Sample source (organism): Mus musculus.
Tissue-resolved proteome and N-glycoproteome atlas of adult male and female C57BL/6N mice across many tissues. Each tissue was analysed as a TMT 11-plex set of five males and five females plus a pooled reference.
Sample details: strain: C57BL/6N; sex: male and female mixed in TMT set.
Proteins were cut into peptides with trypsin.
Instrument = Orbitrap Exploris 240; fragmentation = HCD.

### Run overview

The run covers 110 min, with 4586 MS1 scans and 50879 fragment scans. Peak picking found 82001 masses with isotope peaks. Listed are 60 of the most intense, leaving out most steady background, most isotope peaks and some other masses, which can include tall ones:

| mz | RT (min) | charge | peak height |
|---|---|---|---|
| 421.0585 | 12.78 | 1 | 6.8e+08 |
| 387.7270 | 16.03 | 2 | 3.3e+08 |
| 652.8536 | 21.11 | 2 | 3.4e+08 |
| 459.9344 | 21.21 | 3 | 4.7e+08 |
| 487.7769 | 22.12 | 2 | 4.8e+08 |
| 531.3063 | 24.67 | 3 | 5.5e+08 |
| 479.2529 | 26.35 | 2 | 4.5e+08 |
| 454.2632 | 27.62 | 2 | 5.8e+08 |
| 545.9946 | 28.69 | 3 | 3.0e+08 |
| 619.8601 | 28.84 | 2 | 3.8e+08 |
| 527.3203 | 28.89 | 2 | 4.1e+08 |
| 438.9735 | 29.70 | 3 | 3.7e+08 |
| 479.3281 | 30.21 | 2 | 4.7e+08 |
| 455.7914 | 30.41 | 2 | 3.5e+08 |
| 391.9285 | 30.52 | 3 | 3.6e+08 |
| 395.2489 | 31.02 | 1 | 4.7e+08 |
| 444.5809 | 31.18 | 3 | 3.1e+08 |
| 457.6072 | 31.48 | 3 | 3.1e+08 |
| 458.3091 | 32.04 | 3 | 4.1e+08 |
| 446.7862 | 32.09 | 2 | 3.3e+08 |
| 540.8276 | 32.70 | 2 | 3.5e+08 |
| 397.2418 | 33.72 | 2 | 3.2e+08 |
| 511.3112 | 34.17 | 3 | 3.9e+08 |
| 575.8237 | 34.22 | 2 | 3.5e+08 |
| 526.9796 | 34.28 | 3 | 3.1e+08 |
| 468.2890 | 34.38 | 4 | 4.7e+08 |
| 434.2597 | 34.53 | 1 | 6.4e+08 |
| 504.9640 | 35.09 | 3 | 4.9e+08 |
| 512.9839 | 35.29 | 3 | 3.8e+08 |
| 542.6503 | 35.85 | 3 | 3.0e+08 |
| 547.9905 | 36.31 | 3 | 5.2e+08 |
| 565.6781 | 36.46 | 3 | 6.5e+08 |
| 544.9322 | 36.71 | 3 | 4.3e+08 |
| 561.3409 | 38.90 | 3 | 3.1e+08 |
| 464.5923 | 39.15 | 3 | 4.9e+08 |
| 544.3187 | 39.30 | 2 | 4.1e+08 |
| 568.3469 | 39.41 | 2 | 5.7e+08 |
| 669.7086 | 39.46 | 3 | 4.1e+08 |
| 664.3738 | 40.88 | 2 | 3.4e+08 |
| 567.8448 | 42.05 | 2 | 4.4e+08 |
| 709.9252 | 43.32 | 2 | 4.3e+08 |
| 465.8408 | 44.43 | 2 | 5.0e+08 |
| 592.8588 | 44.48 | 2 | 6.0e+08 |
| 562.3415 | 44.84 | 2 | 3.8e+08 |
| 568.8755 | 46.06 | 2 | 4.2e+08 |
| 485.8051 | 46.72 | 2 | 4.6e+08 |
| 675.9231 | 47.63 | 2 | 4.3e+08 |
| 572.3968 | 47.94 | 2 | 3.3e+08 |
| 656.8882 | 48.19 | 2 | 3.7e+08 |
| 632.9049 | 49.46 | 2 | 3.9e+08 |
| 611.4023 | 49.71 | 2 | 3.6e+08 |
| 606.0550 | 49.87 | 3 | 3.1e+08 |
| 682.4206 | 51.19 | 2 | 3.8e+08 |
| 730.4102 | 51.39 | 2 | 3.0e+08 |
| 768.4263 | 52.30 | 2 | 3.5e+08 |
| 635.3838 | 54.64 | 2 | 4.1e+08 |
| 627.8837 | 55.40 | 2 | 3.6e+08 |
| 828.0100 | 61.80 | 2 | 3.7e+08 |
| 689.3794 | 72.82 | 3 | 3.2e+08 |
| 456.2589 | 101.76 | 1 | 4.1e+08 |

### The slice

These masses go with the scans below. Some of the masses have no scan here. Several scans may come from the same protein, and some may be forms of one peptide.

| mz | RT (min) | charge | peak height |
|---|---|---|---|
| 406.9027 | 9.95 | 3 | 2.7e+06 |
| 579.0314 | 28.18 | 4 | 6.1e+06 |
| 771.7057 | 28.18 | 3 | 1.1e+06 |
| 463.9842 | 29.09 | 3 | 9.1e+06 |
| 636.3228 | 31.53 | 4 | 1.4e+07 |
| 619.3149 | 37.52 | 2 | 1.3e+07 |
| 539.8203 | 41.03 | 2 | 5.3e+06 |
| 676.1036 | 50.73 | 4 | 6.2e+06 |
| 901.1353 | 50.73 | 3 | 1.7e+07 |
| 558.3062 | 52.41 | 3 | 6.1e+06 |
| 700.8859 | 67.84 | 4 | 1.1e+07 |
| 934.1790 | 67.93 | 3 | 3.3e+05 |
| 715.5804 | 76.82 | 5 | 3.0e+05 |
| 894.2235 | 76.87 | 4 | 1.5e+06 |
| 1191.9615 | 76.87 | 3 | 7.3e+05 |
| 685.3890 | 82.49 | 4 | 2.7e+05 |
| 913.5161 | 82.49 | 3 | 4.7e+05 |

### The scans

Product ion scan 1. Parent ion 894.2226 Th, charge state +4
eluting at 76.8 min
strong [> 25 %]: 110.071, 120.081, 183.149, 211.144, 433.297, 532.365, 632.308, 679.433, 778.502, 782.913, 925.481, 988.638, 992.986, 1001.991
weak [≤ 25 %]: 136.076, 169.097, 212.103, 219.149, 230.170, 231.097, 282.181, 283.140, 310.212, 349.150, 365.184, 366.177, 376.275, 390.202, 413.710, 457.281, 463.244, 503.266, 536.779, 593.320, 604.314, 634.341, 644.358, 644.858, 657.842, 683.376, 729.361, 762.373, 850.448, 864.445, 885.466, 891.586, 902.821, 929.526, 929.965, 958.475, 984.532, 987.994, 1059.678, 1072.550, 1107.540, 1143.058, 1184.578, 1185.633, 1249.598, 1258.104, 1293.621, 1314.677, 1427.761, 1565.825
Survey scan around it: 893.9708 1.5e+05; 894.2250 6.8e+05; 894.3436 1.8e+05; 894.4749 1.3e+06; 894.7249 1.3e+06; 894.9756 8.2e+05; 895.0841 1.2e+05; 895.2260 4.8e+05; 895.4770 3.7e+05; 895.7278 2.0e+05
Candidates:
1) (+229.16)-GSEEPPVFLEIHYMGSPNATEAPLVFVGK(+229.16) (0.99)
Source protein: Cytosol aminopeptidase (Lap3, Q9CPY7)
Peak assignments:
y1 376.275
y2 433.297
y3 532.365
y4 679.433
y5 778.502
y6 891.586
y7 988.638
y8 1059.678
b3 503.266
b4 632.308
b5 729.361
b7 925.481
b8 1072.550
b9 1185.633
b10 1314.677
b11 1427.761
b12^2+ 782.913
b13^2+ 864.445
b14^2+ 929.965
b15^2+ 958.475
b16^2+ 1001.991
b18^2+ 1107.540
b19^2+ 1143.058
b21^2+ 1258.104
b22^2+ 1293.621
b16-H2O^2+ 992.986
b20-H2O^2+ 1184.578
b21-NH3^2+ 1249.598
a4 604.314
int. AP 169.097
int. PL-CO 183.149
int. PL 211.144
int. PN 212.103
int. TE 231.097
int. APL 282.181
int. PNA 283.140
int. PLV 310.212
int. FLE 390.202
int. PVFL 457.281
int. PPVFLE 683.376
imm(H) 110.071
imm(F) 120.081
imm(Y) 136.076
whole tag 230.170

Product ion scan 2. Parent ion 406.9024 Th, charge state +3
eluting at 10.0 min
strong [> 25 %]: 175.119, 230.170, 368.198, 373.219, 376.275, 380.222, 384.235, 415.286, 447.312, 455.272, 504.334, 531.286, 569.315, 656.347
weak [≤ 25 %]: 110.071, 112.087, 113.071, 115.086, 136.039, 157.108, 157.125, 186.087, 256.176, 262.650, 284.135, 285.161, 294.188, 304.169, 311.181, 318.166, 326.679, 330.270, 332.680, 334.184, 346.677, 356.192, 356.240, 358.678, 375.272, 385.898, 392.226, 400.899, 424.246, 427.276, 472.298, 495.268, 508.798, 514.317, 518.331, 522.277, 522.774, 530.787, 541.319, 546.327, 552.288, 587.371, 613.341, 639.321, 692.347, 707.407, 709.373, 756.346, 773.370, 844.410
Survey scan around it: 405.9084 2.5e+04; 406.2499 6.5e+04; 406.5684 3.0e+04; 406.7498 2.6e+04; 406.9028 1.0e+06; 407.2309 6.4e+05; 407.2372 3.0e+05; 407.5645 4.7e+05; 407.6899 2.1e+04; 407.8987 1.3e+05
Candidates:
1) K(+229.16)GMSGRPTR (0.50)
Source protein: Cytosol aminopeptidase (Lap3, Q9CPY7), if the peptide is right
Peak assignments:
y1 175.119
y3 373.219
b2 415.286
b3 546.327
y1-H2O 157.108
y3-NH3 356.192
y5-NH3 569.315
y5-NH3^2+ 285.161
y6-NH3 656.347
y8-NH3 844.410
a1 330.270
a3 518.331
precursor-H2O^3+ 400.899
int. GRP 311.181
imm(R-NH3) 112.087
whole tag 230.170

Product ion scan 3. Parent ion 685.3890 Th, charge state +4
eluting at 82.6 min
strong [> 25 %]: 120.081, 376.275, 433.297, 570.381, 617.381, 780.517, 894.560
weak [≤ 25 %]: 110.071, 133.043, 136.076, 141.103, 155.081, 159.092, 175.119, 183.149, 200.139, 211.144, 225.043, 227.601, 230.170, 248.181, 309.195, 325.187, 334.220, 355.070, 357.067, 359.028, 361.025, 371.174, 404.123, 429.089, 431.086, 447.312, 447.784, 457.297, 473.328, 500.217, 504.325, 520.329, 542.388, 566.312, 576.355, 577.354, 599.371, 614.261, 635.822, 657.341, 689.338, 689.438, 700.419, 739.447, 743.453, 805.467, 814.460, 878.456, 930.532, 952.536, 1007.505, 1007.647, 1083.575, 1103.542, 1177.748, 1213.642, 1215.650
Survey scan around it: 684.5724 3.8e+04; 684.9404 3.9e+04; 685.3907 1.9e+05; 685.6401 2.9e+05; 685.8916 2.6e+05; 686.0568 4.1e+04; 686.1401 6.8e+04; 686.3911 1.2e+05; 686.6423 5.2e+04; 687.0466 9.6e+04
Candidates:
1) (+229.16)-LNLPINIIGLAPLC(+57.02)ENM(+15.99)PSGK(+229.16) (0.99)
Source protein: Cytosol aminopeptidase (Lap3, Q9CPY7)
Peak assignments:
y1 376.275
y2 433.297
y3 520.329
y4 617.381
y4^2+ 309.195
y6 878.456
y7 1007.505
y10^2+ 689.338
b2 457.297
b3 570.381
b5 780.517
b6 894.560
b7 1007.647
b9 1177.748
y4-H2O 599.371
y5-CH4SO 700.419
y6-CH4SO 814.460
y10-CH4SO^2+ 657.341
a3 542.388
int. LP-CO 183.149
int. LP 211.144
int. NLP 325.187
int. PLC(+57.02) 371.174
int. C(+57.02)EN 404.123
int. PLC(+57.02)E 500.217
int. PLC(+57.02)EN 614.261
imm(C(cam)) 133.043
whole tag 230.170

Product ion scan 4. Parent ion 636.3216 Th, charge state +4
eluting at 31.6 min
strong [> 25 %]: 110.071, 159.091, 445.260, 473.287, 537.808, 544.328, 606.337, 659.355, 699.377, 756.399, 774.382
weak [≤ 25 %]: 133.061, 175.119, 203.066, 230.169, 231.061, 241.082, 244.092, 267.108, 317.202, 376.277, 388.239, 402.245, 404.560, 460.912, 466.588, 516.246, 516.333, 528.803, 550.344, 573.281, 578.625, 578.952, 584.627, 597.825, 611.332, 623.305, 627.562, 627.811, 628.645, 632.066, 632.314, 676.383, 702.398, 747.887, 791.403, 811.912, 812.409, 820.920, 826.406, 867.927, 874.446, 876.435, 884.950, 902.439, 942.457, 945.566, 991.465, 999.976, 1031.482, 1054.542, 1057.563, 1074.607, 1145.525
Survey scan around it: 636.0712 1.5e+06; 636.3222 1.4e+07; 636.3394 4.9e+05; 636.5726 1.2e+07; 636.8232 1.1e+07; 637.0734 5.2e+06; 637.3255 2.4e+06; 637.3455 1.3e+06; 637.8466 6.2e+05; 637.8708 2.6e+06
Candidates:
1) (+229.16)-SAGVDDQENWHEGK(+229.16)ENIR (0.99)
Source protein: Cytosol aminopeptidase (Lap3, Q9CPY7)
Peak assignments:
y1 175.119
y3 402.245
y6 945.566
y6^2+ 473.287
y7 1074.607
y7^2+ 537.808
y8^2+ 606.337
y8^3+ 404.560
y9^2+ 699.377
y9^3+ 466.588
y10^2+ 756.399
y11^2+ 820.920
y12^2+ 884.950
y13^2+ 942.457
y13^3+ 628.645
y14^2+ 999.976
b1 317.202
b2 388.239
b3 445.260
b4 544.328
b5 659.355
b6 774.382
b7 902.439
b8 1031.482
b9 1145.525
y7-H2O^2+ 528.803
y8-NH3^2+ 597.825
y10-NH3^2+ 747.887
y11-H2O^2+ 811.912
y11-NH3^2+ 812.409
y12-NH3^2+ 876.435
y14-NH3^2+ 991.465
a4 516.333
a7 874.446
precursor-NH3^4+ 632.066
int. DD-CO 203.066
int. DD 231.061
int. DQ 244.092
int. HE 267.108
imm(H) 110.071
imm(W) 159.091
whole tag 230.169
precursor-NH3^4+ 13C 632.314

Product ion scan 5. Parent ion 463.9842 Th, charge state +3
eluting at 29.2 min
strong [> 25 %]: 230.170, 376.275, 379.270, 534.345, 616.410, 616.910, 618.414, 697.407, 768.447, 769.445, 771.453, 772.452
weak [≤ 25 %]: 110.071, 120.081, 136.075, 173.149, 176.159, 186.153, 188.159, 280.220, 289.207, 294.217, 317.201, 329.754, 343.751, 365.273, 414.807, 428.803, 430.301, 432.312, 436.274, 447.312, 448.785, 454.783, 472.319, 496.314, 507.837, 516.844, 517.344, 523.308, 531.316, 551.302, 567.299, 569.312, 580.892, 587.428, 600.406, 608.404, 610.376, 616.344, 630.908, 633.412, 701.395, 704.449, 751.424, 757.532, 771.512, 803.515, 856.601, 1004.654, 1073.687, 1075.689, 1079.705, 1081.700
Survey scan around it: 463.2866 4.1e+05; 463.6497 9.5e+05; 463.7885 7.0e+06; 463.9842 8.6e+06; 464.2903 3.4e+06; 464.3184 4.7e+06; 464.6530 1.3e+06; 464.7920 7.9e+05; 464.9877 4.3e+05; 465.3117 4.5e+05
Candidates:
1) (+229.16)-K(+229.16)VAVSAK(+229.16) (0.99)
Source protein: Cytosol aminopeptidase (Lap3, Q9CPY7)
Peak assignments:
y1 376.275
y2 447.312
y3 534.345
y4 633.412
y5 704.449
y6 803.515
b1 587.428
b1^2+ 294.217
b2^2+ 343.751
b3 757.532
b3^2+ 379.270
b4 856.601
b4^2+ 428.803
b5^2+ 472.319
b6^2+ 507.837
whole tag 230.170

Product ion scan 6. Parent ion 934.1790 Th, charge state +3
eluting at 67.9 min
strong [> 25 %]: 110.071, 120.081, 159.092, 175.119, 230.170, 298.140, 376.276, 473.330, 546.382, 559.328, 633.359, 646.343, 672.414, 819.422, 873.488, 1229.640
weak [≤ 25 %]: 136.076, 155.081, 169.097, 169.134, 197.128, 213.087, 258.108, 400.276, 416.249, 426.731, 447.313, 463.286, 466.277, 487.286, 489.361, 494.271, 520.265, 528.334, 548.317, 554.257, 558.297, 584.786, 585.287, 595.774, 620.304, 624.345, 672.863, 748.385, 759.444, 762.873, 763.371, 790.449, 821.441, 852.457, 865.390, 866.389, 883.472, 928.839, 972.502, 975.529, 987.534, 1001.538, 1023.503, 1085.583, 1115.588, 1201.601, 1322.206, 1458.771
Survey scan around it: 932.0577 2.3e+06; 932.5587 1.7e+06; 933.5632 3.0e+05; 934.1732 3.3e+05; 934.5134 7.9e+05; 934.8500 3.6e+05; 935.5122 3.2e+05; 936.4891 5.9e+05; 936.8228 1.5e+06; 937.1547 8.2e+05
Candidates:
1) (+229.16)-WAHLDIAGVMTNK(+229.16)DEIPYLR (0.90)
Source protein: Cytosol aminopeptidase (Lap3, Q9CPY7)
Peak assignments:
y1 175.119
y4 548.317
y6 790.449
b1 416.249
b2 487.286
b3 624.345
b5 852.457
b5^2+ 426.731
imm(H) 110.071
imm(Y) 136.076
imm(W) 159.092
whole tag 230.170

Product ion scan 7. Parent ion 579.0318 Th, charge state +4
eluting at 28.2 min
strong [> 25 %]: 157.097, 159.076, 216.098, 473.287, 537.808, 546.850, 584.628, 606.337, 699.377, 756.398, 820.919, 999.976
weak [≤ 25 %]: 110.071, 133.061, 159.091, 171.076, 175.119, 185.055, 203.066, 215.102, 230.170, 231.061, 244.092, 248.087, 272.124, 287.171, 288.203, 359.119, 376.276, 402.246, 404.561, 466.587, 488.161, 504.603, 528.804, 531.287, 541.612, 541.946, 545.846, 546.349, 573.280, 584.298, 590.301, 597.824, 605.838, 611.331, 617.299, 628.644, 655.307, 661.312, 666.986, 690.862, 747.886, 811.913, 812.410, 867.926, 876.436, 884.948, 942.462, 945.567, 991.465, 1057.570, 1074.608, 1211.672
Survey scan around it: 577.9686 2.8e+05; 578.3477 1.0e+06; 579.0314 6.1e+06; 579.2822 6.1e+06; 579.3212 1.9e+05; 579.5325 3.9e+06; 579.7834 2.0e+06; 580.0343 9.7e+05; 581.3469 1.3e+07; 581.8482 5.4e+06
Against scan 4, this peptide measures about 229.16 Da lighter. The peaks in common include scan 4's y9^2+, y9^3+, y10^2+, y11^2+, y12^2+, y13^2+, y13^3+ and y14^2+. Moved by the same mass: that scan's b2 to 159.076, b3 to 216.098.
Candidates:
1) SAGVDDQENWHEGK(+229.16)ENIR (0.99)
Source protein: Cytosol aminopeptidase (Lap3, Q9CPY7)
Peak assignments:
y1 175.119
y2 288.203
y3 402.246
y4 531.287
y6 945.567
y6^2+ 473.287
y7 1074.608
y7^2+ 537.808
y8 1211.672
y8^2+ 606.337
y8^3+ 404.561
y9^2+ 699.377
y9^3+ 466.587
y10^2+ 756.398
y10^3+ 504.603
y11^2+ 820.919
y12^2+ 884.948
y12^3+ 590.301
y13^2+ 942.462
y13^3+ 628.644
y14^2+ 999.976
y14^3+ 666.986
b2 159.076
b3 216.098
y7-H2O^2+ 528.804
y8-NH3^2+ 597.824
y9-NH3^2+ 690.862
y10-NH3^2+ 747.886
y11-H2O^2+ 811.913
y11-NH3^2+ 812.410
y12-NH3^2+ 876.436
y14-NH3^2+ 991.465
int. GV 157.097
int. DD-CO 203.066
int. VD 215.102
int. DD 231.061
int. DQ 244.092
int. GVD 272.124
int. DDQ 359.119
int. DDQE 488.161
imm(H) 110.071
imm(W) 159.091
whole tag 230.170

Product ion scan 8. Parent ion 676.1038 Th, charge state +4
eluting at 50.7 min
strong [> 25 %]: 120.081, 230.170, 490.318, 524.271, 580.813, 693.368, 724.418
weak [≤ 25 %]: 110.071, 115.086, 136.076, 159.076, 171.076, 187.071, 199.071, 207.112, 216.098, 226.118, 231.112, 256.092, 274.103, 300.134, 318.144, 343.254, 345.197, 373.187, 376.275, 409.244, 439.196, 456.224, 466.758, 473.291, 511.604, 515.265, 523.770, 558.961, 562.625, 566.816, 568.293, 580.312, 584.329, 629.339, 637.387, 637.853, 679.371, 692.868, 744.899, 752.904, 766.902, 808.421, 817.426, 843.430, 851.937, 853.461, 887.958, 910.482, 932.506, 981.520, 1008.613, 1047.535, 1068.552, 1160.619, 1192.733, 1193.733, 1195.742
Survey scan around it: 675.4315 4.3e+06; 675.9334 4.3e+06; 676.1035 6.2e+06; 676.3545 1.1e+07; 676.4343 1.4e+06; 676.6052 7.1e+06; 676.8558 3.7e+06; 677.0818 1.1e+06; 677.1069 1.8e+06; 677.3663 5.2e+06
Candidates:
1) (+229.16)-DK(+229.16)DDDLPQFTSAGESFNK(+229.16) (0.99)
Source protein: Cytosol aminopeptidase (Lap3, Q9CPY7)
Peak assignments:
y1 376.275
y2 490.318
y3 637.387
y4 724.418
y5 853.461
y6 910.482
y7 981.520
y8 1068.552
b1 345.197
b3^2+ 409.244
b4 932.506
b4^2+ 466.758
b5 1047.535
b5^2+ 524.271
b6 1160.619
b6^2+ 580.813
b7^2+ 629.339
b8^2+ 693.368
b9^2+ 766.902
b10^2+ 817.426
y2-NH3 473.291
b5-H2O^2+ 515.265
b10-H2O^2+ 808.421
b11-H2O^2+ 851.937
int. SA 159.076
int. GE 187.071
int. SAG 216.098
int. PQ 226.118
int. GES-H2O 256.092
int. GES 274.103
int. PQF 373.187
imm(F) 120.081
whole tag 230.170

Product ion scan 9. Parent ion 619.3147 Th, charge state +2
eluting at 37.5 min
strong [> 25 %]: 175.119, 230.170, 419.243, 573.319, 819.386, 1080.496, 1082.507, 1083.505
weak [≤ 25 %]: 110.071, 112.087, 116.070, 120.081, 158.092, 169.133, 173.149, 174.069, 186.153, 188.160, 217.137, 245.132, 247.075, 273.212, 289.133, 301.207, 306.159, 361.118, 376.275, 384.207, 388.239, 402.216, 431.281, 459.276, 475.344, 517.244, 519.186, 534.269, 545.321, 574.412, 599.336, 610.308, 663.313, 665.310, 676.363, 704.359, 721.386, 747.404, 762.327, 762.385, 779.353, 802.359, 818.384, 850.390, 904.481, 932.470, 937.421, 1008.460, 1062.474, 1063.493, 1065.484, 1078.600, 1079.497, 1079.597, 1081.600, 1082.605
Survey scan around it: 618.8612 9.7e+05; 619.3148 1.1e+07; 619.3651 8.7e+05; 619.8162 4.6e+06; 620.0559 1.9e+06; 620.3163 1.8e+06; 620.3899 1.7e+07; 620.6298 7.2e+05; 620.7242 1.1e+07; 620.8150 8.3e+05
Candidates:
1) (+229.16)-ASANMDLMR (0.99)
Source protein: Cytosol aminopeptidase (Lap3, Q9CPY7)
Peak assignments:
y1 175.119
y2 306.159
y3 419.243
y4 534.269
y5 665.310
y6 779.353
y7 850.390
y8 937.421
b1 301.207
b2 388.239
b3 459.276
b4 573.319
b5 704.359
b6 819.386
b7 932.470
y1-NH3 158.092
y2-NH3 289.133
y3-NH3 402.216
y4-NH3 517.244
y6-NH3 762.327
b6-NH3 802.359
a1 273.212
a3 431.281
a4 545.321
a5 676.363
a7 904.481
precursor-H2O^2+ 610.308
int. LM-CO 217.137
int. LM 245.132
int. MD 247.075
int. NMD 361.118
imm(R-NH3) 112.087
whole tag 230.170

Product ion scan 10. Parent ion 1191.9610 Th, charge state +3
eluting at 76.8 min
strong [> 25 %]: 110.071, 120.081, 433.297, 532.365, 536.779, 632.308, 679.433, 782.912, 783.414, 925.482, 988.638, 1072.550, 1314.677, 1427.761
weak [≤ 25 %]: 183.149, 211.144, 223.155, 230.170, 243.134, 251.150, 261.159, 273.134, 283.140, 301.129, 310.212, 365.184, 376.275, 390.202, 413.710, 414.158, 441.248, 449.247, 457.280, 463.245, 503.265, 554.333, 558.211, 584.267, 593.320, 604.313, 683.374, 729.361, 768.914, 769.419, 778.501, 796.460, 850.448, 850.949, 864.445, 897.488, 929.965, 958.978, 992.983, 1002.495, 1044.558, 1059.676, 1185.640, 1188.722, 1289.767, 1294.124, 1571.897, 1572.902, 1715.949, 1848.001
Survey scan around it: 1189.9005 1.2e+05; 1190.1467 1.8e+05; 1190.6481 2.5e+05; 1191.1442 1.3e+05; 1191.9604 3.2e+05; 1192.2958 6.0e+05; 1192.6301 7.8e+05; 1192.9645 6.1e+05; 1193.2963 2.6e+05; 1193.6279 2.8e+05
The same neutral mass as scan 1, in a different charge state and at about the same time. The peaks in common include scan 1's b14^2+, y1, y2, y3, y4, y5, y7 and y8.
Candidates:
1) (+229.16)-GSEEPPVFLEIHYMGSPNATEAPLVFVGK(+229.16) (0.99)
Source protein: Cytosol aminopeptidase (Lap3, Q9CPY7)
Peak assignments:
y1 376.275
y2 433.297
y3 532.365
y4 679.433
y5 778.501
y7 988.638
y8 1059.676
y9 1188.722
y10 1289.767
y13 1571.897
y15 1715.949
b3 503.265
b4 632.308
b5 729.361
b7 925.482
b8 1072.550
b9 1185.640
b10 1314.677
b11 1427.761
b12^2+ 782.912
b13^2+ 864.445
b14^2+ 929.965
b16-H2O^2+ 992.983
a4 604.313
a7 897.488
a8 1044.558
int. PL-CO 183.149
int. PL 211.144
int. IH-CO 223.155
int. LE 243.134
int. IH 251.150
int. FL 261.159
int. HY-CO 273.134
int. PNA 283.140
int. HY 301.129
int. PLV 310.212
int. FLE 390.202
int. PPVF 441.248
int. PVFL 457.280
int. PPVFL 554.333
int. PNATEA 584.267
int. PPVFLE 683.374
imm(H) 110.071
imm(F) 120.081
whole tag 230.170
b12^2+ 13C 783.414
y13 13C 1572.902

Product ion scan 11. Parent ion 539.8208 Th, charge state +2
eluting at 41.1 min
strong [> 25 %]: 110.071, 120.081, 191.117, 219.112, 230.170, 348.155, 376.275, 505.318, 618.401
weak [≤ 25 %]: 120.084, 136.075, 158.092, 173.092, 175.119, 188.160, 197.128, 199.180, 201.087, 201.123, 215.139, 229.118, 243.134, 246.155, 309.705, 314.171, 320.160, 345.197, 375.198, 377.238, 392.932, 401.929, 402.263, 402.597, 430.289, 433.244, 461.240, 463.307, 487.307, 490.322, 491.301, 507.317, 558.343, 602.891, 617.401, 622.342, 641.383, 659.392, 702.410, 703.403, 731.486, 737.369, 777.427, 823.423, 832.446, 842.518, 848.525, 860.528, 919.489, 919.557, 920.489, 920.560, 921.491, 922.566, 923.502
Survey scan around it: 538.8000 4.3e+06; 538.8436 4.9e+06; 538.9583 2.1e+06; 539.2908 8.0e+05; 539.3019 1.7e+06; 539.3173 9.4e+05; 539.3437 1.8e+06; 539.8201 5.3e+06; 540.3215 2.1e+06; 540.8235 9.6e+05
Candidates:
1) FAEIIEK(+229.16) (0.98)
Source protein: Cytosol aminopeptidase (Lap3, Q9CPY7)
Peak assignments:
y1 376.275
y2 505.318
y3 618.401
y4 731.486
y5 860.528
b2 219.112
b3 348.155
b4 461.240
y2-H2O 487.307
y5-H2O 842.518
a2 191.117
a3 320.160
a4 433.244
int. AE-CO 173.092
int. AE 201.087
int. EI-CO 215.139
int. EI 243.134
int. AEI 314.171
imm(F) 120.081
whole tag 230.170

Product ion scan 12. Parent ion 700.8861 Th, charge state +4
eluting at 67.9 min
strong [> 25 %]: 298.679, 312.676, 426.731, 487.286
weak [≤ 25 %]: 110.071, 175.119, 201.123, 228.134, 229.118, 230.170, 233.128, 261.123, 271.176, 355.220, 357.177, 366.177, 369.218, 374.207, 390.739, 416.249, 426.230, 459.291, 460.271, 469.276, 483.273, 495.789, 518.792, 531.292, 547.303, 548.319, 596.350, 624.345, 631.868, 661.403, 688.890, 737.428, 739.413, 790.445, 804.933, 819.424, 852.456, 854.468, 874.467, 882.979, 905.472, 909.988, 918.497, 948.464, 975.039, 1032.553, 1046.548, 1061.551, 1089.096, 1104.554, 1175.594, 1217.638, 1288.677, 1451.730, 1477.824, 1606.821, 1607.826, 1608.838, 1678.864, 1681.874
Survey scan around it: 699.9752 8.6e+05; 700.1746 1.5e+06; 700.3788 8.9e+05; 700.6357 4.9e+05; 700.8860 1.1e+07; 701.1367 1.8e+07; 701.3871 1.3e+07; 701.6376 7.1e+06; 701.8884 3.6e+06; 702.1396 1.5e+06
The same neutral mass as scan 6, at another charge and at about the same time. Recurring here: scan 6's b1, b2, b3, b5, b5^2+, y1, y4 and y6.
Candidates:
1) (+229.16)-WAHLDIAGVMTNK(+229.16)DEIPYLR (0.99)
Source protein: Cytosol aminopeptidase (Lap3, Q9CPY7)
Peak assignments:
y1 175.119
y4 548.319
y5 661.403
y6 790.445
y7 905.472
y8^2+ 631.868
y9^2+ 688.890
y10 1477.824
y10^2+ 739.413
y11^2+ 804.933
y12^2+ 854.468
y13^2+ 882.979
y14^2+ 918.497
y15^2+ 975.039
y16^2+ 1032.553
y17^2+ 1089.096
b1 416.249
b2 487.286
b3 624.345
b3^2+ 312.676
b4 737.428
b4^2+ 369.218
b5 852.456
b5^2+ 426.731
b6^2+ 483.273
b7^2+ 518.792
b8^2+ 547.303
y2-NH3 271.176
y4-NH3 531.292
y13-NH3^2+ 874.467
y14-NH3^2+ 909.988
b2-H2O 469.276
b15-H2O^2+ 1061.551
a2 459.291
a3 596.350
int. LD-CO 201.123
int. AGV 228.134
int. LD 229.118
int. PY-CO 233.128
int. PY 261.123
int. DIAG 357.177
int. HLD 366.177
int. IPY 374.207
imm(H) 110.071
whole tag 230.170

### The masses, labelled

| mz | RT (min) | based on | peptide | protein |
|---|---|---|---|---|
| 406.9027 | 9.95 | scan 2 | K(+229.16)GMSGRPTR (uncertain) | Lap3, if the peptide is right |
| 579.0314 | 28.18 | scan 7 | SAGVDDQENWHEGK(+229.16)ENIR | Lap3 |
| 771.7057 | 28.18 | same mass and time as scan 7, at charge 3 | SAGVDDQENWHEGK(+229.16)ENIR | Lap3 |
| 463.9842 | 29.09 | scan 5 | (+229.16)-K(+229.16)VAVSAK(+229.16) | Lap3 |
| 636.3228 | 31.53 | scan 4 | (+229.16)-SAGVDDQENWHEGK(+229.16)ENIR | Lap3 |
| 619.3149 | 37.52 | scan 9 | (+229.16)-ASANMDLMR | Lap3 |
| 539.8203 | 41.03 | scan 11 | FAEIIEK(+229.16) | Lap3 |
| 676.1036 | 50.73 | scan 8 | (+229.16)-DK(+229.16)DDDLPQFTSAGESFNK(+229.16) | Lap3 |
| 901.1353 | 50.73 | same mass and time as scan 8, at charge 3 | (+229.16)-DK(+229.16)DDDLPQFTSAGESFNK(+229.16) | Lap3 |
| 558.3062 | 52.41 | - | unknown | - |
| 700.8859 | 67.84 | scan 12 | (+229.16)-WAHLDIAGVMTNK(+229.16)DEIPYLR | Lap3 |
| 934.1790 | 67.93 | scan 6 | (+229.16)-WAHLDIAGVMTNK(+229.16)DEIPYLR | Lap3 |
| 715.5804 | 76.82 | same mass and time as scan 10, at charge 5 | (+229.16)-GSEEPPVFLEIHYMGSPNATEAPLVFVGK(+229.16) | Lap3 |
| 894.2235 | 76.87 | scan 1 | (+229.16)-GSEEPPVFLEIHYMGSPNATEAPLVFVGK(+229.16) | Lap3 |
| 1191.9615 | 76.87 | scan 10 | (+229.16)-GSEEPPVFLEIHYMGSPNATEAPLVFVGK(+229.16) | Lap3 |
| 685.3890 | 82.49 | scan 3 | (+229.16)-LNLPINIIGLAPLC(+57.02)ENM(+15.99)PSGK(+229.16) | Lap3 |
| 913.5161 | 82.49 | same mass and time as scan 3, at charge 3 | (+229.16)-LNLPINIIGLAPLC(+57.02)ENM(+15.99)PSGK(+229.16) | Lap3 |

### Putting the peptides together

- Scans 1, 3, 4, 5, 6, 7, 8, 9, 10, 11 and 12: 8 peptides of Cytosol aminopeptidase (Lap3, Q9CPY7). These scans cover residues 44-61, 105-122, 170-176, 215-221, 254-282, 295-303, 322-342 and 477-496 of its 519 residues. Scan 2 may belong here too.